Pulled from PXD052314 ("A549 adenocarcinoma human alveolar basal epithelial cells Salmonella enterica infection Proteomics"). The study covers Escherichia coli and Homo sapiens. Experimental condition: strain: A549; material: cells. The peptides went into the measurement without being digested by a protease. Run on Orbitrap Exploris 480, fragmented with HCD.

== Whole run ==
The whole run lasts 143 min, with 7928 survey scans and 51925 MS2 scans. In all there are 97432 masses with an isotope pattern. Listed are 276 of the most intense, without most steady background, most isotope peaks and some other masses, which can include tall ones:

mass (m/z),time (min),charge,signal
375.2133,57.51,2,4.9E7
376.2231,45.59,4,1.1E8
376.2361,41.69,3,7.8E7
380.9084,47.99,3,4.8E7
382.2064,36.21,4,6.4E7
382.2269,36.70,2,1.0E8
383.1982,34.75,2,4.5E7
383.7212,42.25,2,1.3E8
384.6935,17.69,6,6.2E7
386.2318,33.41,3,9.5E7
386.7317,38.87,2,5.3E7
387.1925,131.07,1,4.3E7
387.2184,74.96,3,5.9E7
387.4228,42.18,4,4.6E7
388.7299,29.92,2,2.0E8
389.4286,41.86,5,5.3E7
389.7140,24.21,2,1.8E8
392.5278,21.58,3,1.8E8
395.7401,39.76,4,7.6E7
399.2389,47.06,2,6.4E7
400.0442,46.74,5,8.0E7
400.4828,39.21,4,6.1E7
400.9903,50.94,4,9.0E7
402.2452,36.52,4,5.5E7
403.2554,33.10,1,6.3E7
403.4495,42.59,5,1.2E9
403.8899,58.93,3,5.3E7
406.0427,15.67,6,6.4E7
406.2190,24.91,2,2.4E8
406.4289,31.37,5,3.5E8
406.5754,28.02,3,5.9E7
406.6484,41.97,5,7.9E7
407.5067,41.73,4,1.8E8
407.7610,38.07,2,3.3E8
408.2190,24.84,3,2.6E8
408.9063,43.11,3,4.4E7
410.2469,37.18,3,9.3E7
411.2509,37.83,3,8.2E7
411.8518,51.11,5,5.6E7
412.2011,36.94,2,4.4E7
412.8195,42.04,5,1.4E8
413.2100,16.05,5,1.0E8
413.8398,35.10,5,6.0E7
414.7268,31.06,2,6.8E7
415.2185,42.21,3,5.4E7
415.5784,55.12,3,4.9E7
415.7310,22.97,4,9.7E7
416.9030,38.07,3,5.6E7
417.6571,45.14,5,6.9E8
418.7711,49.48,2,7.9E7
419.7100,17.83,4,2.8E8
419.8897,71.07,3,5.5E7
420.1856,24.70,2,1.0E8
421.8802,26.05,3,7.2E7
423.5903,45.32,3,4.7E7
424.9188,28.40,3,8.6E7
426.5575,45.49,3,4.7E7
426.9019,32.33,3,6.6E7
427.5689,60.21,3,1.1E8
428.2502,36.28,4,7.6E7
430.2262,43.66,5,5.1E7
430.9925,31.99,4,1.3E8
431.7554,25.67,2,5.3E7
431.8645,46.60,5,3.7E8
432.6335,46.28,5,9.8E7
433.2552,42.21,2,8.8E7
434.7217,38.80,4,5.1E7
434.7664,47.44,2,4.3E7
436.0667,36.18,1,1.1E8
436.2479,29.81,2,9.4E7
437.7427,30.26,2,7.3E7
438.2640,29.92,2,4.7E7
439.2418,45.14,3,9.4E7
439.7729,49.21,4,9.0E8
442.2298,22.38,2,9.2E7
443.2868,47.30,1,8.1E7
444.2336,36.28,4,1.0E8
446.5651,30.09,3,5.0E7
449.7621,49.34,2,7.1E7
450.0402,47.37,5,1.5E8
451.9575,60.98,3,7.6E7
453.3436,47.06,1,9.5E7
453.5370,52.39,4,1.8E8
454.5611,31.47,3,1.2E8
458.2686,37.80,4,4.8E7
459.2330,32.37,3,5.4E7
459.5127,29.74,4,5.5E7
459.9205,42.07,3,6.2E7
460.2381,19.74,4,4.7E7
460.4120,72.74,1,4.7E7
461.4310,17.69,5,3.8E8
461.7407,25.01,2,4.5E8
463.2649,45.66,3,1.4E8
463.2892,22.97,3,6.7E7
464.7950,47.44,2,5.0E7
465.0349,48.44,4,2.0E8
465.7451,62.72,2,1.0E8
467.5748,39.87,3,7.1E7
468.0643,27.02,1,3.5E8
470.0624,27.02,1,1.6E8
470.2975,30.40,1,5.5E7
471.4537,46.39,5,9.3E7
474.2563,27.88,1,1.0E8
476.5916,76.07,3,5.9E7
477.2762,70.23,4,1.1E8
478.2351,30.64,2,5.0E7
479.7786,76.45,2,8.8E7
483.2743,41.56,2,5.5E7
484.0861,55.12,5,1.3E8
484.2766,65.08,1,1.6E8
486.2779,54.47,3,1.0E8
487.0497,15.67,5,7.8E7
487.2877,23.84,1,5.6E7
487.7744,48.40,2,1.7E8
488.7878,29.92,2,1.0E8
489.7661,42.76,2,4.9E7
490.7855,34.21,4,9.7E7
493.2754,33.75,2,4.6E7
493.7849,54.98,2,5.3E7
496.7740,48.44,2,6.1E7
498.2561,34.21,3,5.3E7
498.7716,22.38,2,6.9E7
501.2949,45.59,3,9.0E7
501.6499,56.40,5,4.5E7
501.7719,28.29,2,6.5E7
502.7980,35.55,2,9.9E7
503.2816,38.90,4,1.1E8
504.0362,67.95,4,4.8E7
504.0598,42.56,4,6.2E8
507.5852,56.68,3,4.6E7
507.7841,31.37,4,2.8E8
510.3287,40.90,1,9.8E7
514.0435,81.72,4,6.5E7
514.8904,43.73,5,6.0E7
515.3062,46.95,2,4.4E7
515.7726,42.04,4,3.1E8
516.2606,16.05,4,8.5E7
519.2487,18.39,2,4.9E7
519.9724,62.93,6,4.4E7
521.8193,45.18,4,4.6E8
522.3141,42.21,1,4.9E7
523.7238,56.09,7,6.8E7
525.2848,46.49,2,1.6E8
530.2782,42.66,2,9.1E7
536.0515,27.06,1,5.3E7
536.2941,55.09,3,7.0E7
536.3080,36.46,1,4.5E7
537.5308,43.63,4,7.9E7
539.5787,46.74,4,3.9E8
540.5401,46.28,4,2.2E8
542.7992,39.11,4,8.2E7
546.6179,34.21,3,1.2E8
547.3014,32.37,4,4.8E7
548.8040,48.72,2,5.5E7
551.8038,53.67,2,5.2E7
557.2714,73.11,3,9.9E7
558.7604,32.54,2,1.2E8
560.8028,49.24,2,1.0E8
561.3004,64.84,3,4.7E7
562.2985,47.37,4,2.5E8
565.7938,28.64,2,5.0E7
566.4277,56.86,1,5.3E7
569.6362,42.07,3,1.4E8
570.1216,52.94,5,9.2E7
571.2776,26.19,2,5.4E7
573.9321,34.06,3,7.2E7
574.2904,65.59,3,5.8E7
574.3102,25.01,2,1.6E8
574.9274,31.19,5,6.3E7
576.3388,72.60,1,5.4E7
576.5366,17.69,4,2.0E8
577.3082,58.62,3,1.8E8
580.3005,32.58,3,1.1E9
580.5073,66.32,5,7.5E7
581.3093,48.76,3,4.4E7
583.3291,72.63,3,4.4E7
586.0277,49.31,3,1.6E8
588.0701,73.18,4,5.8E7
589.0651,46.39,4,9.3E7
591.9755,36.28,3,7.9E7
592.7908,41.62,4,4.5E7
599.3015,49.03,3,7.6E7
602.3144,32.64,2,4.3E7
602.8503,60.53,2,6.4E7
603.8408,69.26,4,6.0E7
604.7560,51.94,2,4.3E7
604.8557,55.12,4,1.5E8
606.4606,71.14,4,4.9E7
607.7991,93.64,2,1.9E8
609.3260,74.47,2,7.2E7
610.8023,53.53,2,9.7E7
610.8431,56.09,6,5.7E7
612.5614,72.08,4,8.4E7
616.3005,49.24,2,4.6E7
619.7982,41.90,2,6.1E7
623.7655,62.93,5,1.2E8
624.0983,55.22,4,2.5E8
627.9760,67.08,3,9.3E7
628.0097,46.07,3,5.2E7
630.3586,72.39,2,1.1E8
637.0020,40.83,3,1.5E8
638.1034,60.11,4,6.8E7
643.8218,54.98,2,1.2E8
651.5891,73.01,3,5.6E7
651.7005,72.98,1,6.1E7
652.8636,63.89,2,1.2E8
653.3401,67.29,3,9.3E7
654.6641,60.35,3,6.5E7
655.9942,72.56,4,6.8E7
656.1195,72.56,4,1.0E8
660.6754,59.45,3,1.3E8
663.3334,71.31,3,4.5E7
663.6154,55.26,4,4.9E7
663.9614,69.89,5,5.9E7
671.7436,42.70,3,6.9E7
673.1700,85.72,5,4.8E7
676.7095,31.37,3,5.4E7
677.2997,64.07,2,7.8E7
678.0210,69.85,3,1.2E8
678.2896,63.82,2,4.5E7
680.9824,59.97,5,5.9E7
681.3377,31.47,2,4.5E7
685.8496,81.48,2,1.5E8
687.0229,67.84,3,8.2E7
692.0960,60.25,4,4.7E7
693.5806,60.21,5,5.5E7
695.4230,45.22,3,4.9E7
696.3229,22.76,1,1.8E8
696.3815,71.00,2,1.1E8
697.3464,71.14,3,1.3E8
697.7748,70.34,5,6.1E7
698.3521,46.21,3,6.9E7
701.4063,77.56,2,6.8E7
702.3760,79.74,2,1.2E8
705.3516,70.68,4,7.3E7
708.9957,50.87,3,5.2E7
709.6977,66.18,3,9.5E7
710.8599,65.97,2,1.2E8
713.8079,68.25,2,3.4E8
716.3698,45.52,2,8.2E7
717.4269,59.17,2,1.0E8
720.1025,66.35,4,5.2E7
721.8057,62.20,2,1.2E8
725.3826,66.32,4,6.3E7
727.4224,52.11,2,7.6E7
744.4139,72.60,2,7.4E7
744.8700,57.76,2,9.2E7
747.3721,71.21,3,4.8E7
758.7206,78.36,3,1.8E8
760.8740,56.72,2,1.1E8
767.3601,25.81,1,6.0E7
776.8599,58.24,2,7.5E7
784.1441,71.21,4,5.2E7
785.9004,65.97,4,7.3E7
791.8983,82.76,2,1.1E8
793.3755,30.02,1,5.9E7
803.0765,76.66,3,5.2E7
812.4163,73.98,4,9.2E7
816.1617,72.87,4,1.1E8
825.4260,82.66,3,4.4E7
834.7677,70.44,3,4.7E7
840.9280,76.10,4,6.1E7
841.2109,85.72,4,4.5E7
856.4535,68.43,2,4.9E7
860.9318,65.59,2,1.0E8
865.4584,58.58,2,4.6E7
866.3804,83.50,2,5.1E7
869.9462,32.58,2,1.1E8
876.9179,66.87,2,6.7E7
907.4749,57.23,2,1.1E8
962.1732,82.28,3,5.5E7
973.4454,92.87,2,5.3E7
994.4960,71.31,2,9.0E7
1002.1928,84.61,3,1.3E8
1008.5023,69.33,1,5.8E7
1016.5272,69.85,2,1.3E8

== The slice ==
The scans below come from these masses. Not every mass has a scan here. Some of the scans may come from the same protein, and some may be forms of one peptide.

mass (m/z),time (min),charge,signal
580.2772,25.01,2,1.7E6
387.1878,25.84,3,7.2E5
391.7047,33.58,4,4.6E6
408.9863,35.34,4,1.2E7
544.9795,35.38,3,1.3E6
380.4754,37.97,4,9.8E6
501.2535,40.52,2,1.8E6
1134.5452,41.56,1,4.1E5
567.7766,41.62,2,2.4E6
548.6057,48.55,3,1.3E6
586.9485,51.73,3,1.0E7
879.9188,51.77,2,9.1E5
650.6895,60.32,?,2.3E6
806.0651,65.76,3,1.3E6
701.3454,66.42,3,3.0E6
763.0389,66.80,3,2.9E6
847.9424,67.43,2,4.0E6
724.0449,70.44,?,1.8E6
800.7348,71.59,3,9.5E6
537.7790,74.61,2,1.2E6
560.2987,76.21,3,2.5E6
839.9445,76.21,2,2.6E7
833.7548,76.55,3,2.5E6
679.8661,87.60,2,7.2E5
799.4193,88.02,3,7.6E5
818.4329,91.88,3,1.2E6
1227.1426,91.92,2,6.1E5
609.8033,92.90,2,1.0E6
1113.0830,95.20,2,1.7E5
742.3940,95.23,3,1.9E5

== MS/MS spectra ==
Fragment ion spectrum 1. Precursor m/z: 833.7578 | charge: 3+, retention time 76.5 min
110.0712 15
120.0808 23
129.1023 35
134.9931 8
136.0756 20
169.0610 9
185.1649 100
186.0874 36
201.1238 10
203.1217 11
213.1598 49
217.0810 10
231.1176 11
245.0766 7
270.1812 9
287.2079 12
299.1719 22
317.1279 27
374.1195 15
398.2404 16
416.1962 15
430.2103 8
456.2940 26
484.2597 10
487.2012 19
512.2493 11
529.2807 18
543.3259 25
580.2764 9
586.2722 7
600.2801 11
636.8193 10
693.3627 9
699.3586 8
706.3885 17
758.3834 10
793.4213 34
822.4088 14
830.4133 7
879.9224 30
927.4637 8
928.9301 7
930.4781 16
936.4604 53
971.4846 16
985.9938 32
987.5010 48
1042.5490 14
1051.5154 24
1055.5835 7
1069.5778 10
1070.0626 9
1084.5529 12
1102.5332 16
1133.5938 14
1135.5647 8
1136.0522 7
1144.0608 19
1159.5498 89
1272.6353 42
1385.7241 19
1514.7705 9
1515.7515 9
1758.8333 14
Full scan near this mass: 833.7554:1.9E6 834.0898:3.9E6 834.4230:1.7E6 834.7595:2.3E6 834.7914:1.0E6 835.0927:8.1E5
Peak labels: 456.2940 y_4, 543.3259 y_5 +S, 706.3885 y_6 +Y, 793.4213 y_7 +S, 930.4781 y_8 +H, 987.5010 y_9 +G, 1102.5332 y_10 +D, 1159.5498 y_11 +G, 580.2764 y_11++, 1272.6353 y_12 +L, 636.8193 y_12++, 1385.7241 y_13 +L, 693.3627 y_13++, 1514.7705 y_14 +E, 822.4088 y_15++ +E, 1758.8333 y_16 +D, 879.9224 y_16++, 936.4604 y_17++ +I, 985.9938 y_18++ +V, 1051.5154 y_19++ +M, 1144.0608 y_21++ +GQ, 213.1598 b_2 +VL, 270.1812 b_3 +G, 398.2404 b_4 +Q, 529.2807 b_5 +M, 927.4637 y_17-H2O++, 512.2493 b_5-NH3, 185.1649 a_2, 186.0874 internal GQ, 203.1217 internal MV-CO, 217.0810 internal DE-CO, 231.1176 internal MV, 245.0766 internal DE, 299.1719 internal LGQ, 317.1279 internal GQM, 374.1195 internal DEE, 416.1962 internal GQMV, 430.2103 internal LGQM, 487.2012 internal IDEE, 110.0712 imm(H), 136.0756 imm(Y)
Rank 1: VLGQMVIDEELLGDGHSYSPRAI - high, 99%
From: Proteasome subunit beta type-4 (PSMB4, P28070)

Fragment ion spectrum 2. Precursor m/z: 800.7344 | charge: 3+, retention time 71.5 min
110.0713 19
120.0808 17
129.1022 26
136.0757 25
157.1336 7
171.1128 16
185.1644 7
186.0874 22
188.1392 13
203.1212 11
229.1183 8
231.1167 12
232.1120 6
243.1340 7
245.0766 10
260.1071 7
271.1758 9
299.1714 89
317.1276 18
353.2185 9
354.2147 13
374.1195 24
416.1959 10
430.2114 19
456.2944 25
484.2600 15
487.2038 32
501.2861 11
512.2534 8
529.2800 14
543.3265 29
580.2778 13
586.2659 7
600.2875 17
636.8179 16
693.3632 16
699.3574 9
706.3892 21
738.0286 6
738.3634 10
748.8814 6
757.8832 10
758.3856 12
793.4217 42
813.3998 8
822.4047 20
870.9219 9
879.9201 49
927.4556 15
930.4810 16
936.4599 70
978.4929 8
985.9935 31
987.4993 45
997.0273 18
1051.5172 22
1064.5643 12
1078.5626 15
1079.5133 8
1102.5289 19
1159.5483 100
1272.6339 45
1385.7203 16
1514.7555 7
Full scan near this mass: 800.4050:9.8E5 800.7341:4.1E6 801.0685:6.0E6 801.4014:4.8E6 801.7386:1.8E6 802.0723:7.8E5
Compared with scan 1, the neutral mass is about 99.07 Da lighter. Shared peaks include scan 1's y_13, y_13++, y_14, y_15++, y_16++, y_17++, y_18++ and y_19++. Moved by the same mass: that scan's b_3 to 171.1128 (b_2 here), b_4 to 299.1714 (b_3 here), b_5 to 430.2114 (b_4 here).
Peak labels: 456.2944 y_4, 543.3265 y_5 +S, 706.3892 y_6 +Y, 793.4217 y_7 +S, 930.4810 y_8 +H, 987.4993 y_9 +G, 1102.5289 y_10 +D, 1159.5483 y_11 +G, 580.2778 y_11++, 1272.6339 y_12 +L, 636.8179 y_12++, 1385.7203 y_13 +L, 693.3632 y_13++, 1514.7555 y_14 +E, 757.8832 y_14++, 822.4047 y_15++ +E, 879.9201 y_16++ +D, 936.4599 y_17++ +I, 985.9935 y_18++ +V, 1051.5172 y_19++ +M, 171.1128 b_2 +LG, 299.1714 b_3 +Q, 430.2114 b_4 +M, 529.2800 b_5 +V, 748.8814 y_14-H2O++, 813.3998 y_15-H2O++, 927.4556 y_17-H2O++, 512.2534 b_5-NH3, 271.1758 a_3, 501.2861 a_5, 186.0874 internal GQ, 203.1212 internal MV-CO, 229.1183 internal ID, 231.1167 internal MV, 232.1120 internal QM-CO, 243.1340 internal EL, 245.0766 internal DE, 260.1071 internal QM, 317.1276 internal GQM, 374.1195 internal DEE, 416.1959 internal GQMV, 487.2038 internal IDEE, 110.0713 imm(H), 136.0757 imm(Y), 758.3856 y_14++ iso1
Rank 1: LGQMVIDEELLGDGHSYSPRAI - high, 99%
From: Proteasome subunit beta type-4 (PSMB4, P28070)

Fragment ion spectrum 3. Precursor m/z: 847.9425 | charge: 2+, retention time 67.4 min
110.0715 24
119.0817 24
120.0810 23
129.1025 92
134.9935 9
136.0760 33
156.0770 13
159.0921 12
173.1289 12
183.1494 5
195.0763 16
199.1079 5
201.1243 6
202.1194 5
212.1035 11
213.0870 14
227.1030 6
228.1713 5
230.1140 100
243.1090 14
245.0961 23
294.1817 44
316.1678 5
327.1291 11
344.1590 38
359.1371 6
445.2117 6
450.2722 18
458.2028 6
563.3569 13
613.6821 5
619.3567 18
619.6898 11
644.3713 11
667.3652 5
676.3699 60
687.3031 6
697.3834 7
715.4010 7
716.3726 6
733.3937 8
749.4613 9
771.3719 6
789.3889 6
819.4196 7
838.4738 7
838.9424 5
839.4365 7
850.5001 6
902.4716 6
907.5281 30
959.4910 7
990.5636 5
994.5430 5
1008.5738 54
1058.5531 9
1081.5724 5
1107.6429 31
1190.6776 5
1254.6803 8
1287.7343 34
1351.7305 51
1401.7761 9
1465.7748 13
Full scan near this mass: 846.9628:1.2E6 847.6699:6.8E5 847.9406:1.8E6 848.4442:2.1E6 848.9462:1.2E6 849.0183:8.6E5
Peak labels: 294.1817 y_2 +KF, 450.2722 y_4 +GV, 563.3569 y_5 +L, 749.4613 y_7 +SV, 850.5001 y_8 +T, 907.5281 y_9 +G, 1008.5738 y_10 +T, 1107.6429 y_11 +V, 1254.6803 y_12 +M[+15.9949], 1351.7305 y_13 +P, 676.3699 y_13++, 1465.7748 y_14 +N, 733.3937 y_14++, 230.1140 b_2 +TQ, 344.1590 b_3 +N, 990.5636 y_10-H2O, 1190.6776 y_12-CH4SO, 1287.7343 y_13-CH4SO, 644.3713 y_13-CH4SO++, 667.3652 y_13-H2O++, 1401.7761 y_14-CH4SO, 212.1035 b_2-H2O, 213.0870 b_2-NH3, 327.1291 b_3-NH3, 202.1194 a_2, 838.9424 parent-H2O++, 839.4365 parent-NH3++, 173.1289 internal VT-CO, 201.1243 internal VT, 228.1713 internal VK, 243.1090 internal QN, 245.0961 internal PM[+15.9949], 359.1371 internal NPM[+15.9949], 445.2117 internal PM[+15.9949]VT, 120.0810 imm(F)
Rank 1: TQNPM[+15.9949]VTGTSVLGVKF - high, 99%
From: Proteasome subunit beta type-4 (PSMB4, P28070)

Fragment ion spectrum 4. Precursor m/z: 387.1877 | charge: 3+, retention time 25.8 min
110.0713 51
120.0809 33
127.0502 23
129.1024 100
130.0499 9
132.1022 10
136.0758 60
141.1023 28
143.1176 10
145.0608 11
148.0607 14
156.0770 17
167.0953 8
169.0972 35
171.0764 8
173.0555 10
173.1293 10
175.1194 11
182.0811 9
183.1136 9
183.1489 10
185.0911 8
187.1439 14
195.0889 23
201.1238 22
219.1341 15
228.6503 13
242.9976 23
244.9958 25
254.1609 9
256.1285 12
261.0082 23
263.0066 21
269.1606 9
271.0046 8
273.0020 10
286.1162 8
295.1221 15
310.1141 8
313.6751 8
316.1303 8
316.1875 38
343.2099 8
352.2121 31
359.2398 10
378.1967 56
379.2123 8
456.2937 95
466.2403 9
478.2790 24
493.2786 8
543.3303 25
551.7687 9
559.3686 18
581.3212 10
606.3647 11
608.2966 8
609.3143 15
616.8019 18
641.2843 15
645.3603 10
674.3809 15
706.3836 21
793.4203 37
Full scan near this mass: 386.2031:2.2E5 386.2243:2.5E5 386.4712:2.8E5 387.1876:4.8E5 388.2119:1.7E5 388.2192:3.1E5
Against scan 2, the neutral mass is about 1240.64 Da lighter. The peaks in common include scan 2's y_4, y_5, y_6 and y_7.
Peak labels: 132.1022 y_1 +I, 359.2398 y_3 +RA, 456.2937 y_4 +P, 228.6503 y_4++, 543.3303 y_5 +S, 706.3836 y_6 +Y, 793.4203 y_7 +S, 551.7687 y_10++ +DGH, 173.0555 b_2 +GD, 145.0608 a_2, 310.1141 internal DGH, 110.0713 imm(H), 136.0758 imm(Y)
Rank 1: GDGHSYSPRAI - high, 99%
From: Proteasome subunit beta type-4 (PSMB4, P28070)

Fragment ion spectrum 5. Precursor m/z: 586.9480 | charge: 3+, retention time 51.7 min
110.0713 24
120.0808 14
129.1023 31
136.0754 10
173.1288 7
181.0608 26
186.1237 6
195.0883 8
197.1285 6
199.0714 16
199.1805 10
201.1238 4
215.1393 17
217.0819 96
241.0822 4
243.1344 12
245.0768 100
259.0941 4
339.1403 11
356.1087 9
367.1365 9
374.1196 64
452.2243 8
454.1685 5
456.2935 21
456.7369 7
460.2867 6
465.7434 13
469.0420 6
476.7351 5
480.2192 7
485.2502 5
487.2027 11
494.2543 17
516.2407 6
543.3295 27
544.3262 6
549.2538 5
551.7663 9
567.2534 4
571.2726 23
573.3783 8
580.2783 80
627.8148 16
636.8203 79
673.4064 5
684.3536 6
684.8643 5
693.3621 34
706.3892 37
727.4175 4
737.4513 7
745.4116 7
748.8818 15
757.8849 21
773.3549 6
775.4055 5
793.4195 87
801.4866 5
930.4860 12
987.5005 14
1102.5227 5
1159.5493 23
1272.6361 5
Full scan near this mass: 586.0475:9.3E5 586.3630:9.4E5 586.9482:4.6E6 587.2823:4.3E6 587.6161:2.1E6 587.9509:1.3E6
Relative to scan 4, this peptide measures about 599.28 Da heavier. Shared peaks include that scan's y_4, y_5, y_6, y_7 and y_10++.
Peak labels: 456.2935 y_4, 543.3295 y_5 +S, 706.3892 y_6 +Y, 793.4195 y_7 +S, 930.4860 y_8 +H, 465.7434 y_8++, 987.5005 y_9 +G, 494.2543 y_9++, 1102.5227 y_10 +D, 551.7663 y_10++, 1159.5493 y_11 +G, 580.2783 y_11++, 1272.6361 y_12 +L, 636.8203 y_12++, 693.3621 y_13++ +L, 757.8849 y_14++ +E, 245.0768 b_2 +DE, 374.1196 b_3 +E, 487.2027 b_4 +L, 775.4055 y_7-H2O, 456.7369 y_8-H2O++, 485.2502 y_9-H2O++, 571.2726 y_11-H2O++, 627.8148 y_12-H2O++, 684.3536 y_13-H2O++, 748.8818 y_14-H2O++, 356.1087 b_3-H2O, 217.0819 a_2, 195.0883 internal GH, 215.1393 internal EL-CO, 241.0822 internal EE-H2O, 243.1344 internal EL, 259.0941 internal EE, 367.1365 internal GDGH, 110.0713 imm(H), 136.0754 imm(Y)
Rank 1: DEELLGDGHSYSPRAI - high, 99%
From: Proteasome subunit beta type-4 (PSMB4, P28070)

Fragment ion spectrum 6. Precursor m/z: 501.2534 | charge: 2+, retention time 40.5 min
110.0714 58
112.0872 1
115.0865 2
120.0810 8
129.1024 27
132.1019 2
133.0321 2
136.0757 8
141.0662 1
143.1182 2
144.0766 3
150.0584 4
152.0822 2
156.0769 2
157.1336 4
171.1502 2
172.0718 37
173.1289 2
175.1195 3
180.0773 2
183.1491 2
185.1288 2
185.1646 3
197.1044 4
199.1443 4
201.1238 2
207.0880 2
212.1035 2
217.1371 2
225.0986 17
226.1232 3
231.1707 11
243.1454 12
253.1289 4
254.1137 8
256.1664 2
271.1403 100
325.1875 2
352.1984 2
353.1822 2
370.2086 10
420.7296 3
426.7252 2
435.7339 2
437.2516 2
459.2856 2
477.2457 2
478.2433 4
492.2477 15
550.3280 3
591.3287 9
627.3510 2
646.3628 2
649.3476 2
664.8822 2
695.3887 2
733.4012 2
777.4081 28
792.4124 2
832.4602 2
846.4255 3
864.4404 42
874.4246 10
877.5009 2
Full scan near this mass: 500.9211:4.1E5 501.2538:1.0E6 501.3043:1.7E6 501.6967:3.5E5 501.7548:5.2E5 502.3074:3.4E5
Peak labels: 150.0584 y_1 +M, 478.2433 y_4 +TRA, 591.3287 y_5 +L, 777.4081 y_6 +W, 864.4404 y_7 +S, 225.0986 b_2 +HS, 426.7252 b_7++, 846.4255 y_7-H2O, 207.0880 b_2-H2O, 197.1044 a_2, 492.2477 parent-H2O++, 110.0714 imm(H), 112.0872 imm(R-NH3)
Rank 1: HSWLTRAM - high, 99%
From: Proteasome subunit beta type-4 (PSMB4, P28070)

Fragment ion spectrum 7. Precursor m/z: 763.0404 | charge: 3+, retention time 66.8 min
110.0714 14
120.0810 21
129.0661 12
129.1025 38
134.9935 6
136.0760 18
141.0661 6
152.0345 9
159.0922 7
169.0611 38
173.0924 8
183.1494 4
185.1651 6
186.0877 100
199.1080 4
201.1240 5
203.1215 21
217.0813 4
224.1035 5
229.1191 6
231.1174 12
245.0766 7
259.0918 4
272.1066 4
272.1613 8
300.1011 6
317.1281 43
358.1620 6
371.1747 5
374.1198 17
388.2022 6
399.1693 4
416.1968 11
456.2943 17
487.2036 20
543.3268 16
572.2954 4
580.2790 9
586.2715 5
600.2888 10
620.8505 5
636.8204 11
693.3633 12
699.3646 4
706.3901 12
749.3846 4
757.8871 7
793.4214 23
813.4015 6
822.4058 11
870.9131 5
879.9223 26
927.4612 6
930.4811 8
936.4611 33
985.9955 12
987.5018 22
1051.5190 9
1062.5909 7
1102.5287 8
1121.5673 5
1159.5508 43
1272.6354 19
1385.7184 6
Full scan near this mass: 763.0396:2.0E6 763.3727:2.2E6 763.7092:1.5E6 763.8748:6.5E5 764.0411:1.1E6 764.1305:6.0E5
Compared with scan 2, this peptide measures about 113.08 Da lighter. Shared peaks include that scan's y_13, y_13++, y_14++, y_15++, y_16++, y_17++, y_18++ and y_19++. Moved by the same mass: scan 2's b_3 to 186.0877 (b_2 here), b_4 to 317.1281 (b_3 here), b_5 to 416.1968 (b_4 here).
Peak labels: 456.2943 y_4, 543.3268 y_5 +S, 706.3901 y_6 +Y, 793.4214 y_7 +S, 930.4811 y_8 +H, 987.5018 y_9 +G, 1102.5287 y_10 +D, 1159.5508 y_11 +G, 580.2790 y_11++, 1272.6354 y_12 +L, 636.8204 y_12++, 1385.7184 y_13 +L, 693.3633 y_13++, 757.8871 y_14++ +E, 822.4058 y_15++ +E, 879.9223 y_16++ +D, 936.4611 y_17++ +I, 985.9955 y_18++ +V, 1051.5190 y_19++ +M, 186.0877 b_2 +GQ, 317.1281 b_3 +M, 416.1968 b_4 +V, 813.4015 y_15-H2O++, 870.9131 y_16-H2O++, 927.4612 y_17-H2O++, 169.0611 b_2-NH3, 300.1011 b_3-NH3, 399.1693 b_4-NH3, 388.2022 a_4, 201.1240 internal ID-CO, 203.1215 internal MV-CO, 217.0813 internal DE-CO, 229.1191 internal ID, 231.1174 internal MV, 245.0766 internal DE, 259.0918 internal EE, 358.1620 internal IDE, 374.1198 internal DEE, 487.2036 internal IDEE, 110.0714 imm(H), 136.0760 imm(Y)
Rank 1: GQMVIDEELLGDGHSYSPRAI - high, 99%
From: Proteasome subunit beta type-4 (PSMB4, P28070)

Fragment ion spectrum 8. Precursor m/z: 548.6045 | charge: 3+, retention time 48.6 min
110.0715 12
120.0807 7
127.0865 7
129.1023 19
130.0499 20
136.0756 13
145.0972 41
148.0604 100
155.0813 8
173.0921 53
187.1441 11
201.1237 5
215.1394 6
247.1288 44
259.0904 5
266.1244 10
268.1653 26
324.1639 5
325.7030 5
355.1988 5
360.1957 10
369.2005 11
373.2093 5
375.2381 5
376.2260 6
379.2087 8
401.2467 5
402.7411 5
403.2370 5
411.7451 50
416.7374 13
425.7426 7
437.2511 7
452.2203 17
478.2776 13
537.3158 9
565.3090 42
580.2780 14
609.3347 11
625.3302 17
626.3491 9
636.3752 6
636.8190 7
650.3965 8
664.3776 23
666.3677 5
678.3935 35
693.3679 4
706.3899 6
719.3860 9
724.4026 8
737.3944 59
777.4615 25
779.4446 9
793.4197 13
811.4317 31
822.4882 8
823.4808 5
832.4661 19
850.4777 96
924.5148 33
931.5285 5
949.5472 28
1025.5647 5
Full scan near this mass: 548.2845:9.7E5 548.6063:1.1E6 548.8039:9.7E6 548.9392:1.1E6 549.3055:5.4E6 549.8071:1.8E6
Compared with scan 5, this peptide measures about 115.03 Da lighter. Shared peaks include that scan's y_6, y_7, y_11++, y_12++ and y_13++. Shifted by that mass: that scan's b_3 to 259.0904 (b_2 here).
Peak labels: 706.3899 y_6, 793.4197 y_7 +S, 580.2780 y_11++, 636.8190 y_12++ +L, 693.3679 y_13++ +L, 259.0904 b_2 +EE, 110.0715 imm(H), 136.0756 imm(Y)
Rank 1: EELLGDGHSYSPRAI - fairly high, 90%
From: Proteasome subunit beta type-4 (PSMB4, P28070)

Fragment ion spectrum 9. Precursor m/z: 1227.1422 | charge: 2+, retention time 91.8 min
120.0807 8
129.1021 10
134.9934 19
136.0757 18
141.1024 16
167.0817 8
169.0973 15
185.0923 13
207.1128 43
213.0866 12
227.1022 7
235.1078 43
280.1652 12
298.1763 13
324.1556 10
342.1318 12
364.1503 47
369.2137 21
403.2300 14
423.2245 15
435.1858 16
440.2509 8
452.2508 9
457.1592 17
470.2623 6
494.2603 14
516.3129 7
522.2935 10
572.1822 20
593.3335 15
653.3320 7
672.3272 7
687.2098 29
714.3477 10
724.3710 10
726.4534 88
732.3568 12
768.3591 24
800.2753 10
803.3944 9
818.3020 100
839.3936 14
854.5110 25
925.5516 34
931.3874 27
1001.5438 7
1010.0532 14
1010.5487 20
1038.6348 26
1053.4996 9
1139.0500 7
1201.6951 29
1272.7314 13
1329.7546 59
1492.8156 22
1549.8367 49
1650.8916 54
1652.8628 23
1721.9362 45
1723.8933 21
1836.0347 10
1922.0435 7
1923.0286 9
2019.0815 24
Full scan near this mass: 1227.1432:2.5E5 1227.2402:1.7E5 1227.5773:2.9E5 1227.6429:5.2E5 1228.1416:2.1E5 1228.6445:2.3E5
Peak labels: 403.2300 y_3 +REV, 516.3129 y_4 +L, 726.4534 y_6 +PL, 854.5110 y_7 +Q, 925.5516 y_8 +A, 1038.6348 y_9 +L, 1201.6951 y_10 +Y, 1272.7314 y_11 +A, 1329.7546 y_12 +G, 1492.8156 y_13 +Y, 1549.8367 y_14 +G, 1650.8916 y_15 +T, 1721.9362 y_16 +A, 1922.0435 y_18 +SL, 2019.0815 y_19 +P, 1010.0532 y_19++, 235.1078 b_2 +AY, 364.1503 b_3 +E, 435.1858 b_4 +A, 732.3568 b_7 +PSL, 803.3944 b_8 +A, 1001.5438 y_19-NH3++, 714.3477 b_7-H2O, 207.1128 a_2, 141.1024 internal AP-CO, 167.0817 internal PS-H2O, 169.0973 internal AP, 185.0923 internal PS, 280.1652 internal PSL-H2O, 298.1763 internal PSL, 369.2137 internal APSL, 470.2623 internal PSLAT, 136.0757 imm(Y), 1010.5487 y_19++ iso1
Rank 1: AYEAPSLATGYGAYLAQPLLREV - high, 99%
From: Proteasome subunit beta type-4 (PSMB4, P28070)

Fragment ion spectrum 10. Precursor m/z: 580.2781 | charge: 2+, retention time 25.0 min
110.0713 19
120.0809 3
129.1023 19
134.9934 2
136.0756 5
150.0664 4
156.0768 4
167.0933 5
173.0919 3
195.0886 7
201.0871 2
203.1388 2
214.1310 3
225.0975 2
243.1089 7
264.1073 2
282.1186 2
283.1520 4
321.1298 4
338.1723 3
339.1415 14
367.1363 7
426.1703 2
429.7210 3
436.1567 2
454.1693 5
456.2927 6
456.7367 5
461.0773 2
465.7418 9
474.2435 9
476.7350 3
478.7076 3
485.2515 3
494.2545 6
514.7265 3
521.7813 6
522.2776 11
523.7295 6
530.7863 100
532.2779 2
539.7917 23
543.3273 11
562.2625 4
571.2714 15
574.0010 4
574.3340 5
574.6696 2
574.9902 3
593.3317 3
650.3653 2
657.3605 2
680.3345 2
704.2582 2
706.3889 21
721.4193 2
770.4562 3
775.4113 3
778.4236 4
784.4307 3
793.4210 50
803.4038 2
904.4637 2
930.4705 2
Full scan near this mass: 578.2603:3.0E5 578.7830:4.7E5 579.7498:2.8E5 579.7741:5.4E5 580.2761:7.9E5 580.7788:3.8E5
Same neutral mass as scan 4, at another charge. Recurring here: scan 4's y_4, y_5, y_6 and y_7.
Peak labels: 203.1388 y_2 +AI, 456.2927 y_4 +PR, 543.3273 y_5 +S, 706.3889 y_6 +Y, 793.4210 y_7 +S, 930.4705 y_8 +H, 465.7418 y_8++, 494.2545 y_9++ +G, 367.1363 b_4, 454.1693 b_5 +S, 704.2582 b_7 +YS, 514.7265 b_10++ +PRA, 775.4113 y_7-H2O, 456.7367 y_8-H2O++, 485.2515 y_9-H2O++, 436.1567 b_5-H2O, 339.1415 a_4, 426.1703 a_5, 571.2714 parent-H2O++, 264.1073 internal GHS-H2O, 282.1186 internal GHS, 110.0713 imm(H), 136.0756 imm(Y)
Rank 1: GDGHSYSPRAI - high, 99%
From: Proteasome subunit beta type-4 (PSMB4, P28070)

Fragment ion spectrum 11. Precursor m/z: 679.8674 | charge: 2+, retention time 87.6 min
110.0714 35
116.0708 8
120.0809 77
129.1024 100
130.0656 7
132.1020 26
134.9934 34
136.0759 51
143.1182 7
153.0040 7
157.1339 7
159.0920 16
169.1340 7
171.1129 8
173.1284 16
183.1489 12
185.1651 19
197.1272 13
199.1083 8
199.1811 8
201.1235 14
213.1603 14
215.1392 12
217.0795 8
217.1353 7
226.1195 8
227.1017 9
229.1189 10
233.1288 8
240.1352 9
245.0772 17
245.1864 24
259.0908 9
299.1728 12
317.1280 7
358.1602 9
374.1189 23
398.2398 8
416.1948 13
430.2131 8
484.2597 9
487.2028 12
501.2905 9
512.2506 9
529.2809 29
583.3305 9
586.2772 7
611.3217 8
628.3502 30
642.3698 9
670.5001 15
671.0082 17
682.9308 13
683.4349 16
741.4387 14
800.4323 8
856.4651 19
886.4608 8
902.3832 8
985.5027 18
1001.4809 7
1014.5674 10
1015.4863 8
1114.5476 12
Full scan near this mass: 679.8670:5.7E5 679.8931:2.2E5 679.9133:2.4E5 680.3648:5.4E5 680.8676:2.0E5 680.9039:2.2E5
Relative to scan 1, the neutral mass is about 1140.53 Da lighter. Recurring here: that scan's b_2, b_4 and b_5. Moved by the same mass: scan 1's y_12 to 132.1020 (y_1 here), y_13 to 245.1864 (y_2 here).
Peak labels: 132.1020 y_1 +L, 245.1864 y_2 +L, 213.1603 b_2 +VL, 398.2398 b_4 +GQ, 529.2809 b_5 +M, 628.3502 b_6 +V, 741.4387 b_7 +I, 856.4651 b_8 +D, 985.5027 b_9 +E, 1114.5476 b_10 +E, 512.2506 b_5-NH3, 611.3217 b_6-NH3, 185.1651 a_2, 299.1728 internal LGQ, 317.1280 internal GQM, 358.1602 internal IDE, 374.1189 internal DEE, 416.1948 internal GQMV, 430.2131 internal LGQM, 487.2028 internal IDEE
Rank 1: VLGQMVIDEELL - high, 99%
From: Proteasome subunit beta type-4 (PSMB4, P28070)

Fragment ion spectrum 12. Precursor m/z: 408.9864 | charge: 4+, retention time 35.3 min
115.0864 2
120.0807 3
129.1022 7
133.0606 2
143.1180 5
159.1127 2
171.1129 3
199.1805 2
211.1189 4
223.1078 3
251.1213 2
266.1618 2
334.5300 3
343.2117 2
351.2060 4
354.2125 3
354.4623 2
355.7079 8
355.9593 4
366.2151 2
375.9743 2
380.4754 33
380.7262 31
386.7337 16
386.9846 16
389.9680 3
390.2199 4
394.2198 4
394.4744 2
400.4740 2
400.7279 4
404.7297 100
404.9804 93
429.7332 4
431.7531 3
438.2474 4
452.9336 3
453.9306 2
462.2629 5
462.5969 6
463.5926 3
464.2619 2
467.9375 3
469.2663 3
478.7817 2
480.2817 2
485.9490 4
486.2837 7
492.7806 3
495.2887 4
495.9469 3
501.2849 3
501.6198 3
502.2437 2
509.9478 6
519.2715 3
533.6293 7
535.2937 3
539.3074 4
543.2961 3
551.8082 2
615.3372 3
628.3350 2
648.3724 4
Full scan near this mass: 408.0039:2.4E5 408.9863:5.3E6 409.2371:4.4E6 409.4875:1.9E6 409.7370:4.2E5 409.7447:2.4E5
Peak labels: 133.0606 y_1 +N, 519.2715 y_4 +MRV, 438.2474 y_7++ +SRI, 551.8082 y_9++ +NI, 469.2663 y_11+++ +FR, 266.1618 b_4++, 501.2849 b_8++, 334.5300 b_8+++, 467.9375 b_11+++ +IMR, 502.2437 y_4-NH3, 429.7332 y_7-NH3++, 543.2961 y_9-NH3++, 211.1189 b_2-NH3, 628.3350 b_5-NH3, 492.7806 b_8-NH3++, 404.7297 parent-NH3++++, 120.0807 imm(F), 404.9804 parent-NH3++++ iso1
Rank 1: ARFRNISRIMRVN - high, 99%
From: Proteasome subunit beta type-4 (PSMB4, P28070)

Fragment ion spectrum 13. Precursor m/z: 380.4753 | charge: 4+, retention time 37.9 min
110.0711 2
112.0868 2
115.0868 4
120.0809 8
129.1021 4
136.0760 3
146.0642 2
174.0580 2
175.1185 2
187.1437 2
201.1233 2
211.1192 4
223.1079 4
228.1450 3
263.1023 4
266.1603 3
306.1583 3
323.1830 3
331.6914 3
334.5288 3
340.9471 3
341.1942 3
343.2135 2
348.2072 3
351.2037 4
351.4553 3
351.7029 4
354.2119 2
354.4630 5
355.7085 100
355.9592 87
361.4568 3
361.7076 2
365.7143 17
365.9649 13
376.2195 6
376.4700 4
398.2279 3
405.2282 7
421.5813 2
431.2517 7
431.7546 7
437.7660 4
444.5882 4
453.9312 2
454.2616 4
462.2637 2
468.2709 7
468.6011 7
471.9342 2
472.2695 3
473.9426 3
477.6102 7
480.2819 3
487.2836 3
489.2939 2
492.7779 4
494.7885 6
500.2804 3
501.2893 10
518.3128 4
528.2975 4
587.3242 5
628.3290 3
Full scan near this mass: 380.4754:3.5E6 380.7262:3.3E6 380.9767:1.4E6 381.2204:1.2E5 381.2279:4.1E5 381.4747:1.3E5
Compared with scan 12, this peptide measures about 114.04 Da lighter. Recurring here: that scan's b_4++, b_8++ and b_8+++. Shifted by that mass, divided by the ion's charge: that scan's y_4 to 405.2282 (y_3 here), y_9++ to 494.7885 (y_8++ here), y_11+++ to 431.2517 (y_10+++ here).
Peak labels: 405.2282 y_3 +MRV, 518.3128 y_4 +I, 437.7660 y_7++ +ISR, 494.7885 y_8++ +N, 431.2517 y_10+++ +FR, 228.1450 b_2 +AR, 266.1603 b_4++ +FR, 323.1830 b_5++ +N, 501.2893 b_8++ +ISR, 334.5288 b_8+++, 211.1192 b_2-NH3, 628.3290 b_5-NH3, 492.7779 b_8-NH3++, 376.2195 parent-NH3++++, 112.0868 imm(R-NH3), 120.0809 imm(F), 376.4700 parent-NH3++++ iso1
Rank 1: ARFRNISRIMRV - fairly high, 90%
From: Proteasome subunit beta type-4 (PSMB4, P28070)

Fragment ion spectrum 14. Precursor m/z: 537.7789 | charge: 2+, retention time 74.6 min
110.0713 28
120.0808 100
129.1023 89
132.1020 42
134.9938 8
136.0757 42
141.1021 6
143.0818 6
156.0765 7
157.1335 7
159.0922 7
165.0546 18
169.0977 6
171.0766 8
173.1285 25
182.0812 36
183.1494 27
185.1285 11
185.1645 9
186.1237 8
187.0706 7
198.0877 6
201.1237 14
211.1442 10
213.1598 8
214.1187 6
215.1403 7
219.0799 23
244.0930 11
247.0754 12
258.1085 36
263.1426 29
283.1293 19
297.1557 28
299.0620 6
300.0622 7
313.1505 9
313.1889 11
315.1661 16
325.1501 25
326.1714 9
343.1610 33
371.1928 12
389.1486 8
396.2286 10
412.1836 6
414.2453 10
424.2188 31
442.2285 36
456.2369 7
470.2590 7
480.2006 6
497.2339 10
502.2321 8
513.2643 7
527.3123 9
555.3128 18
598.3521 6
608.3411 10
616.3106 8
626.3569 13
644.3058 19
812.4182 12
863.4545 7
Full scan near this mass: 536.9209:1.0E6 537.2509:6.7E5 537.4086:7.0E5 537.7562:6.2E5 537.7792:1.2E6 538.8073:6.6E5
Peak labels: 132.1020 y_1 +L, 263.1426 y_2 +M, 187.0706 b_2 +EG, 244.0930 b_3 +G, 343.1610 b_4 +V, 442.2285 b_5 +V, 555.3128 b_6 +I, 626.3569 b_7 +A, 812.4182 b_9 +AD, 502.2321 y_5-H2O, 325.1501 b_4-H2O, 424.2188 b_5-H2O, 608.3411 b_7-H2O, 315.1661 a_4, 598.3521 a_7, 214.1187 internal GGV, 258.1085 internal AAD, 313.1889 internal GGVV, 371.1928 internal IAAD, 389.1486 internal AADM
Rank 1: EGGVVIAADML - high, 99%
From: Proteasome subunit beta type-4 (PSMB4, P28070)

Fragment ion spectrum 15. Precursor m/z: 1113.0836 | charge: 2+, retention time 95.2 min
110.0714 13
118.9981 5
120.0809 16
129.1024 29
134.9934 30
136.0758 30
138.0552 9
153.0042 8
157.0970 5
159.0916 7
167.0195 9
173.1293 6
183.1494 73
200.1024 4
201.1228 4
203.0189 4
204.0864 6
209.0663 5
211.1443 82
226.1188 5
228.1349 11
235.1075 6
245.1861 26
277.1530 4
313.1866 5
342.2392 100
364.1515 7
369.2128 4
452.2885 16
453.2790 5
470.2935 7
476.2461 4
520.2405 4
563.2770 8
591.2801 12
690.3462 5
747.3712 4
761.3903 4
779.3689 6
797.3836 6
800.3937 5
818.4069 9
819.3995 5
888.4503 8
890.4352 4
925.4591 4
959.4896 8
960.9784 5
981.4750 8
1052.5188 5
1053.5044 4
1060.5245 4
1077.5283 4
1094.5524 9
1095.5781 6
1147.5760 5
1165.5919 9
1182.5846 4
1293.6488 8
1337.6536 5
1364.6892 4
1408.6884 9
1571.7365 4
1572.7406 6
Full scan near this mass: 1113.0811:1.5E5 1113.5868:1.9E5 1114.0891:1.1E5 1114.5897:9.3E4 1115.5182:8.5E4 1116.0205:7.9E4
Peak labels: 245.1861 y_2 +LL, 342.2392 y_3 +P, 470.2935 y_4 +Q, 157.0970 b_2 +GV, 228.1349 b_3 +A, 520.2405 b_5 +YE, 591.2801 b_6 +A, 888.4503 b_9 +PSL, 959.4896 b_10 +A, 1060.5245 b_11 +T, 1337.6536 b_14 +GYG, 1408.6884 b_15 +A, 1571.7365 b_16 +Y, 452.2885 y_4-H2O, 453.2790 y_4-NH3, 129.1024 a_2, 313.1866 internal LAQ, 364.1515 internal AYE, 369.2128 internal APSL, 136.0758 imm(Y), 1572.7406 b_16 iso1
Rank 1: GVAYEAPSLATGYGAYLAQPLL - high, 99%
From: Proteasome subunit beta type-4 (PSMB4, P28070)

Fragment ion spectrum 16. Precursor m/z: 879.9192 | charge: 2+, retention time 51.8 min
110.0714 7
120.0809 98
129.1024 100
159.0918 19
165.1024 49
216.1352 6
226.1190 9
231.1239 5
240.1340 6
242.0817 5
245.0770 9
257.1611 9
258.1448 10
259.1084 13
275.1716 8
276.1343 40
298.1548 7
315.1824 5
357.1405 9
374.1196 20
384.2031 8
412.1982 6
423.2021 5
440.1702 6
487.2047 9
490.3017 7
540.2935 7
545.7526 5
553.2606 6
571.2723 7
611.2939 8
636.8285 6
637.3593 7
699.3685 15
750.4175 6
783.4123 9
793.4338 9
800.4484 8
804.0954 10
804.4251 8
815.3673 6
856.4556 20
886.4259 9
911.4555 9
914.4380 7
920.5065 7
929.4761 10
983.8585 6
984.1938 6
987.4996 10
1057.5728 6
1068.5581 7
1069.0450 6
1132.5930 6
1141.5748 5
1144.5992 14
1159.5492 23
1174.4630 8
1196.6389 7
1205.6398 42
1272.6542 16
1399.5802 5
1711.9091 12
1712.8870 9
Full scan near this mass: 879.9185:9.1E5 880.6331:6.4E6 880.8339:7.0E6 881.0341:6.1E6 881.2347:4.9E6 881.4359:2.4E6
The same neutral mass as scan 5, at another charge and at about the same time. The peaks in common include scan 5's b_2, b_3, b_4, y_9, y_11 and y_12++.
Peak labels: 987.4996 y_9, 1159.5492 y_11 +GD, 636.8285 y_12++ +L, 245.0770 b_2 +DE, 374.1196 b_3 +E, 487.2047 b_4 +L, 571.2723 y_11-H2O++, 110.0714 imm(H)
Rank 1: DEELLGDGHSYSPRAI - fairly high, 90%
From: Proteasome subunit beta type-4 (PSMB4, P28070)

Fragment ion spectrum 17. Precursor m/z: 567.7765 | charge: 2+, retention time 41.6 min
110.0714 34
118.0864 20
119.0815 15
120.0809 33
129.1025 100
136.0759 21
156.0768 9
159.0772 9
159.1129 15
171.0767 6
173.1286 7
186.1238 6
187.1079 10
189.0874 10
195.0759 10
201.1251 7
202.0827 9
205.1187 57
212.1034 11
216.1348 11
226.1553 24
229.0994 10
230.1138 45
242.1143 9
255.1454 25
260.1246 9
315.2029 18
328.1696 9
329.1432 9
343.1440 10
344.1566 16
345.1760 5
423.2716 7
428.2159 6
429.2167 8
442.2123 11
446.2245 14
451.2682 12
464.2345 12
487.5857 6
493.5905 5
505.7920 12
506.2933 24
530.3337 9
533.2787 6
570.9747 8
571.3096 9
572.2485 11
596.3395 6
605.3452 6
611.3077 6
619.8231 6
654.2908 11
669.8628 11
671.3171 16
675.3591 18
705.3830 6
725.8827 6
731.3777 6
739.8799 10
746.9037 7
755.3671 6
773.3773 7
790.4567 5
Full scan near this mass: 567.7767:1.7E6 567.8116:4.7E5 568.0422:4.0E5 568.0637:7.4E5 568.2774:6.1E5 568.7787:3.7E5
Peak labels: 118.0864 y_1 +V, 205.1187 y_2 +S, 464.2345 y_5 +TGT, 230.1138 b_2 +TQ, 344.1566 b_3 +N, 572.2485 b_5 +PM, 671.3171 b_6 +V, 187.1079 y_2-H2O, 345.1760 y_4-H2O, 446.2245 y_5-H2O, 212.1034 b_2-H2O, 654.2908 b_6-NH3, 242.1143 internal TGT-H2O, 260.1246 internal TGT, 328.1696 internal PMV, 343.1440 internal NPM, 429.2167 internal PMVT, 442.2123 internal NPMV
Rank 1: TQNPMVTGTSV - high, 99%
From: Proteasome subunit beta type-4 (PSMB4, P28070)

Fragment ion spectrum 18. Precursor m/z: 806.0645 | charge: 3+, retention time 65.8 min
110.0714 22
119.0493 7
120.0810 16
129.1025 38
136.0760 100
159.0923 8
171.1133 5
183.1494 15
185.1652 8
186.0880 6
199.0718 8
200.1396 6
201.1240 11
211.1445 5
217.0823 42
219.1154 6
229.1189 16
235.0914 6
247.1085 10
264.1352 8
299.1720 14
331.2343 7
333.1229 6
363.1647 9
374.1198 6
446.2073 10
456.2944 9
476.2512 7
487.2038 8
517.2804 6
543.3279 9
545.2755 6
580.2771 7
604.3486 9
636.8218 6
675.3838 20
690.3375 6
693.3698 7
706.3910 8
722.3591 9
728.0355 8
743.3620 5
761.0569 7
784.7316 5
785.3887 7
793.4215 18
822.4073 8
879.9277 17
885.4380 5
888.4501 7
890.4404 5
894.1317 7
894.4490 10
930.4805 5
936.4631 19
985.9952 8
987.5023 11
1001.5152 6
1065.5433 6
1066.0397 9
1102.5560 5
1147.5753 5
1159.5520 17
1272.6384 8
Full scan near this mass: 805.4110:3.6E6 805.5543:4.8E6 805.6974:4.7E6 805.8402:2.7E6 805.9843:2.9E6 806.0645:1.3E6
Relative to scan 2, the neutral mass is about 15.99 Da heavier. The peaks in common include that scan's y_11++, y_12, y_12++, y_13++, y_15++, y_16++, y_17++ and y_18++. Moved by the same mass: scan 2's b_4 to 446.2073, b_5 to 545.2755.
Peak labels: 456.2944 y_4, 543.3279 y_5 +S, 706.3910 y_6 +Y, 793.4215 y_7 +S, 930.4805 y_8 +H, 987.5023 y_9 +G, 1159.5520 y_11 +GD, 580.2771 y_11++, 1272.6384 y_12 +L, 636.8218 y_12++, 693.3698 y_13++ +L, 822.4073 y_15++ +EE, 879.9277 y_16++ +D, 936.4631 y_17++ +I, 985.9952 y_18++ +V, 171.1133 b_2 +LG, 299.1720 b_3 +Q, 446.2073 b_4 +M[+15.9949], 545.2755 b_5 +V, 517.2804 a_5, 784.7316 parent-CH4SO+++, 186.0880 internal GQ, 201.1240 internal ID-CO, 229.1189 internal ID, 333.1229 internal GQM[+15.9949], 374.1198 internal DEE, 487.2038 internal IDEE, 110.0714 imm(H), 136.0760 imm(Y)
Rank 1: LGQM[+15.9949]VIDEELLGDGHSYSPRAI - high, 99%
From: Proteasome subunit beta type-4 (PSMB4, P28070)

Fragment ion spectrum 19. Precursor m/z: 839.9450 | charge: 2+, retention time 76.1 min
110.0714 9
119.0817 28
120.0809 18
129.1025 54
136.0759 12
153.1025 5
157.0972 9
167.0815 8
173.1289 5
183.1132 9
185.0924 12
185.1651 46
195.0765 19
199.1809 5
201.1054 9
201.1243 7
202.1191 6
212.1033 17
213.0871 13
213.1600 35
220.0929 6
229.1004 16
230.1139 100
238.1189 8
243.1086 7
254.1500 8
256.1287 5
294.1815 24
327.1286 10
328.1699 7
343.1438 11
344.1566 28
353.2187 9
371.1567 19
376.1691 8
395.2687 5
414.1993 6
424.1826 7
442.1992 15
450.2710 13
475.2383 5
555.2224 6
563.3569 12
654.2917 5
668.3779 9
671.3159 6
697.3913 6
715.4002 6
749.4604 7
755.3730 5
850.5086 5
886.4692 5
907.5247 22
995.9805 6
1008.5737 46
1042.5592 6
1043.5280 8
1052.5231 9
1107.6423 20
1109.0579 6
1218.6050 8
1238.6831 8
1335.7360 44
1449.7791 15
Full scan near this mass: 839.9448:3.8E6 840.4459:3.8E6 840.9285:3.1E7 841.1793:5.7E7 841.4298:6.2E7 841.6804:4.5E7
Against scan 3, this peptide measures about 15.99 Da lighter. Recurring here: scan 3's y_2, y_4, y_5, y_7, y_8, y_9, y_10 and y_11. Moved by the same mass, divided by the ion's charge: scan 3's y_12 to 1238.6831, y_13 to 1335.7360, y_13++ to 668.3779, y_14 to 1449.7791.
Peak labels: 294.1815 y_2 +KF, 450.2710 y_4 +GV, 563.3569 y_5 +L, 749.4604 y_7 +SV, 850.5086 y_8 +T, 907.5247 y_9 +G, 1008.5737 y_10 +T, 1107.6423 y_11 +V, 1238.6831 y_12 +M, 1335.7360 y_13 +P, 668.3779 y_13++, 1449.7791 y_14 +N, 230.1139 b_2 +TQ, 344.1566 b_3 +N, 671.3159 b_6 +PMV, 212.1033 b_2-H2O, 213.0871 b_2-NH3, 327.1286 b_3-NH3, 424.1826 b_4-NH3, 555.2224 b_5-NH3, 654.2917 b_6-NH3, 202.1191 a_2, 129.1025 internal GV-CO, 157.0972 internal GV, 173.1289 internal VT-CO, 183.1132 internal VT-H2O, 185.1651 internal VL-CO, 201.1054 internal PM-CO, 201.1243 internal VT, 213.1600 internal VL, 229.1004 internal PM, 243.1086 internal QN, 328.1699 internal PMV, 343.1438 internal NPM, 120.0809 imm(F)
Rank 1: TQNPMVTGTSVLGVKF - high, 99%
From: Proteasome subunit beta type-4 (PSMB4, P28070)

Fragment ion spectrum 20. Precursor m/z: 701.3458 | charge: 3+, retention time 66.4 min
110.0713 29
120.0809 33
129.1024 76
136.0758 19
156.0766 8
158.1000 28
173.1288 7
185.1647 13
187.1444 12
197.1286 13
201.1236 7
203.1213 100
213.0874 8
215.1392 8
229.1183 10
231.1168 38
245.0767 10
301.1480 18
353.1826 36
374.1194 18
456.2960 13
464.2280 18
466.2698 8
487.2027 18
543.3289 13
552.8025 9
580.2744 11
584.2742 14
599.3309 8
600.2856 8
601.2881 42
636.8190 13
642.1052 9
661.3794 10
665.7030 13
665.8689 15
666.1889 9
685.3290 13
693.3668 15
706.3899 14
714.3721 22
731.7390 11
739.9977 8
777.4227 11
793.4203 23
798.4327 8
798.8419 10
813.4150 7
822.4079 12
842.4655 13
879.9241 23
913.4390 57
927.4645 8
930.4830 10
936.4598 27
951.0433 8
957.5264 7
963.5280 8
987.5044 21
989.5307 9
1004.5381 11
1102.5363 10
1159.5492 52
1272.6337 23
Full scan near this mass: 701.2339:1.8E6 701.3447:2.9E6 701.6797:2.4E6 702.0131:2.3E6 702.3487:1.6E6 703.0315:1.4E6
Against scan 7, the neutral mass is about 185.08 Da lighter. Recurring here: that scan's y_11, y_11++, y_12, y_12++, y_13++, y_15++, y_16++ and y_17++. Moved by the same mass: that scan's b_4 to 231.1168 (b_2 here).
Peak labels: 456.2960 y_4, 543.3289 y_5 +S, 706.3899 y_6 +Y, 793.4203 y_7 +S, 930.4830 y_8 +H, 987.5044 y_9 +G, 1102.5363 y_10 +D, 1159.5492 y_11 +G, 580.2744 y_11++, 1272.6337 y_12 +L, 636.8190 y_12++, 693.3668 y_13++ +L, 822.4079 y_15++ +EE, 879.9241 y_16++ +D, 936.4598 y_17++ +I, 231.1168 b_2 +MV, 913.4390 y_8-NH3, 813.4150 y_15-H2O++, 927.4645 y_17-H2O++, 203.1213 a_2, 201.1236 internal ID-CO, 229.1183 internal ID, 245.0767 internal DE, 374.1194 internal DEE, 487.2027 internal IDEE, 110.0713 imm(H), 136.0758 imm(Y)
Rank 1: MVIDEELLGDGHSYSPRAI - high, 99%
From: Proteasome subunit beta type-4 (PSMB4, P28070)

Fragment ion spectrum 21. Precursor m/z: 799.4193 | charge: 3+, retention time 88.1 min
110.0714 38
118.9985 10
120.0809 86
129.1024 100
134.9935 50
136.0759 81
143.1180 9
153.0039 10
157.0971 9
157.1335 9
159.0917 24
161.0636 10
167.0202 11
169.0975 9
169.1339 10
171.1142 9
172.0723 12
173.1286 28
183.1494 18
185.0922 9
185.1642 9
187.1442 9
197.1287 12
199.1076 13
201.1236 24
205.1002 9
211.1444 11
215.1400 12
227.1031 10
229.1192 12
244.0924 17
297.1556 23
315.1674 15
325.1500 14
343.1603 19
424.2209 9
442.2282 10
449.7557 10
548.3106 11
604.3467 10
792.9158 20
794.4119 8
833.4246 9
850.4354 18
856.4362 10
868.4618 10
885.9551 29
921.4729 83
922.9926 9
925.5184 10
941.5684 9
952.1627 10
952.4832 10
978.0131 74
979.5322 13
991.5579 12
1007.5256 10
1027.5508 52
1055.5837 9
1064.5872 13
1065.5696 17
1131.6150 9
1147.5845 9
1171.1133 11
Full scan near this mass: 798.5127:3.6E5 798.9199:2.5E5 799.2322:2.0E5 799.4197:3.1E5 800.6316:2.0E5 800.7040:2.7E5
Relative to scan 14, this peptide measures about 1321.69 Da heavier. Recurring here: scan 14's b_3, b_4 and b_5.
Peak labels: 792.9158 y_14++, 850.4354 y_15++ +D, 885.9551 y_16++ +A, 921.4729 y_17++ +A, 978.0131 y_18++ +I, 1027.5508 y_19++ +V, 244.0924 b_3 +EGG, 343.1603 b_4 +V, 442.2282 b_5 +V, 229.1192 y_2-NH3, 325.1500 b_4-H2O, 424.2209 b_5-H2O, 794.4119 b_9-H2O, 315.1674 a_4, 129.1024 internal GV-CO, 143.1180 internal LG-CO, 157.0971 internal GV, 171.1142 internal LG, 173.1286 internal SL-CO, 201.1236 internal SL, 120.0809 imm(F), 136.0759 imm(Y)
Rank 1: EGGVVIAADMLGSYGSLARFRNI - fairly high, 90%
From: Proteasome subunit beta type-4 (PSMB4, P28070)

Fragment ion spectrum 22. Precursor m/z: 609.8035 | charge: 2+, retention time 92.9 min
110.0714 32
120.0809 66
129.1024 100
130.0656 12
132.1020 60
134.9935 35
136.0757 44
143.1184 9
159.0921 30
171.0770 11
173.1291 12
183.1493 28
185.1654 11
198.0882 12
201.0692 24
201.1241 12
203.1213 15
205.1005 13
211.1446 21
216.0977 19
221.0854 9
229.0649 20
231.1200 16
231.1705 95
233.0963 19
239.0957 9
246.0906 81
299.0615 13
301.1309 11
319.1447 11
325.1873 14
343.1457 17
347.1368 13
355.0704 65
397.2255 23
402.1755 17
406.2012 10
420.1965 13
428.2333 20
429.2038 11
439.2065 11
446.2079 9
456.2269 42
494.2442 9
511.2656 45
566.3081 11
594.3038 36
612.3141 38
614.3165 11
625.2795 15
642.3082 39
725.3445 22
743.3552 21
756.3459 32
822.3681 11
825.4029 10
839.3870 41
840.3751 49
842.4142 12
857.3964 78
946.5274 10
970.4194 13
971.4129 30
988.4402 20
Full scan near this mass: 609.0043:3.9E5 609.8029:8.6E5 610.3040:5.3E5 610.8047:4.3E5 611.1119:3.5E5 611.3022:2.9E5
Peak labels: 132.1020 y_1 +I, 231.1705 y_2 +V, 246.0906 b_2 +MN, 343.1457 b_3 +P, 456.2269 b_4 +L, 642.3082 b_5 +W, 756.3459 b_6 +N, 857.3964 b_7 +T, 988.4402 b_8 +M, 229.0649 b_2-NH3, 439.2065 b_4-NH3, 625.2795 b_5-NH3, 839.3870 b_7-H2O, 840.3751 b_7-NH3, 970.4194 b_8-H2O, 971.4129 b_8-NH3, 428.2333 a_4, 614.3165 a_5, 183.1493 internal PL-CO, 198.0882 internal NT-H2O, 205.1005 internal TM-CO, 211.1446 internal PL, 216.0977 internal NT, 233.0963 internal TM, 301.1309 internal WN, 325.1873 internal NPL, 347.1368 internal NTM, 397.2255 internal PLW, 402.1755 internal WNT, 446.2079 internal NTMV, 511.2656 internal NPLW, 612.3141 internal PLWNT, 743.3552 internal PLWNTM, 159.0921 imm(W)
Rank 1: MNPLWNTMVI - high, 99%
From: Proteasome subunit beta type-4 (PSMB4, P28070)

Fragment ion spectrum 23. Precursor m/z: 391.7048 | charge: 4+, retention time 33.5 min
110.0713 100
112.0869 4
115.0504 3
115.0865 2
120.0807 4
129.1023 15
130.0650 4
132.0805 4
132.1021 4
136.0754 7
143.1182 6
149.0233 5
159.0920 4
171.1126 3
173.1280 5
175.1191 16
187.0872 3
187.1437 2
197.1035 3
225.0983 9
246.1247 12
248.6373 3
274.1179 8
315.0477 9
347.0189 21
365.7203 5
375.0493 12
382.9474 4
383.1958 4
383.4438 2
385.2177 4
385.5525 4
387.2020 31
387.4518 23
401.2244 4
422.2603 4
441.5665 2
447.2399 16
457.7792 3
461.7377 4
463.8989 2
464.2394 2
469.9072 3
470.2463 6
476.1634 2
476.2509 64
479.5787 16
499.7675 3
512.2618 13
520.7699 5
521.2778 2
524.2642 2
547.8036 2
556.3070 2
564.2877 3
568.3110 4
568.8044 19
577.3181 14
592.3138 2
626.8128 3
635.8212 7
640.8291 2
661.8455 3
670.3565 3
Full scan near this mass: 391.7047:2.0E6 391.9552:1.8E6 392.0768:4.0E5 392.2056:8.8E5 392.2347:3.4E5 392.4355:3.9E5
Peak labels: 175.1191 y_1 +R, 470.2463 y_7++, 520.7699 y_8++ +T, 577.3181 y_9++ +L, 385.2177 y_9+++, 670.3565 y_10++ +W, 447.2399 y_10+++, 476.2509 y_11+++ +S, 225.0983 b_2 +HS, 524.2642 b_4 +WL, 463.8989 b_11+++, 401.2244 y_3-NH3, 564.2877 y_4-NH3, 383.1958 y_6-H2O++, 461.7377 y_7-NH3++, 512.2618 y_8-NH3++, 568.3110 y_9-H2O++, 568.8044 y_9-NH3++, 661.8455 y_10-NH3++, 197.1035 a_2, 387.2020 parent-H2O++++, 387.4518 parent-NH3++++, 246.1247 internal SW-CO, 274.1179 internal SW, 110.0713 imm(H), 112.0869 imm(R-NH3), 136.0754 imm(Y), 159.0920 imm(W), 385.5525 y_9+++ iso1
Rank 1: HSWLTRAMYSRR - high, 99%
From: Proteasome subunit beta type-4 (PSMB4, P28070)

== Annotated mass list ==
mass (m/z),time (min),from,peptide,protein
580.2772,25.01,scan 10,GDGHSYSPRAI,PSMB4
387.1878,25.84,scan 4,GDGHSYSPRAI,PSMB4
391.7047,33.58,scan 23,HSWLTRAMYSRR,PSMB4
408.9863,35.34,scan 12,ARFRNISRIMRVN,PSMB4
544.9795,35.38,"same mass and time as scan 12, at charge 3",ARFRNISRIMRVN,PSMB4
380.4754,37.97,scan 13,ARFRNISRIMRV,PSMB4
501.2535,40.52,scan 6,HSWLTRAM,PSMB4
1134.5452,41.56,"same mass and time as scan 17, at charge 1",TQNPMVTGTSV,PSMB4
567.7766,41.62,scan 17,TQNPMVTGTSV,PSMB4
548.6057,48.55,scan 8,EELLGDGHSYSPRAI,PSMB4
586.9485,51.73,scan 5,DEELLGDGHSYSPRAI,PSMB4
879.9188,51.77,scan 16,DEELLGDGHSYSPRAI,PSMB4
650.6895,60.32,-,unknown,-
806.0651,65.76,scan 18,LGQM[+15.9949]VIDEELLGDGHSYSPRAI,PSMB4
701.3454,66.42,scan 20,MVIDEELLGDGHSYSPRAI,PSMB4
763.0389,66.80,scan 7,GQMVIDEELLGDGHSYSPRAI,PSMB4
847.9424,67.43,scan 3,TQNPM[+15.9949]VTGTSVLGVKF,PSMB4
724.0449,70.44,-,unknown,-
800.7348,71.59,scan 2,LGQMVIDEELLGDGHSYSPRAI,PSMB4
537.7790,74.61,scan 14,EGGVVIAADML,PSMB4
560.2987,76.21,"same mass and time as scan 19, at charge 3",TQNPMVTGTSVLGVKF,PSMB4
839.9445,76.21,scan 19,TQNPMVTGTSVLGVKF,PSMB4
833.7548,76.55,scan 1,VLGQMVIDEELLGDGHSYSPRAI,PSMB4
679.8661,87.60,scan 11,VLGQMVIDEELL,PSMB4
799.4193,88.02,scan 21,EGGVVIAADMLGSYGSLARFRNI,PSMB4
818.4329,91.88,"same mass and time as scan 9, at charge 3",AYEAPSLATGYGAYLAQPLLREV,PSMB4
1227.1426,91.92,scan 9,AYEAPSLATGYGAYLAQPLLREV,PSMB4
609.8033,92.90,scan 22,MNPLWNTMVI,PSMB4
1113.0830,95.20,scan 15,GVAYEAPSLATGYGAYLAQPLL,PSMB4
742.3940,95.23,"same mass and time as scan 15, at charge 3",GVAYEAPSLATGYGAYLAQPLL,PSMB4

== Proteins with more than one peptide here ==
- Scans 1, 2, 3, 4, 5, 6, 7, 8, 9, 10, 11, 12, 13, 14, 15, 16, 17, 18, 19, 20, 21, 22 and 23: 19 peptides of Proteasome subunit beta type-4 (PSMB4, P28070). These scans cover residues 46-91, 111-145, 148-157 and 174-198 of its 264 residues.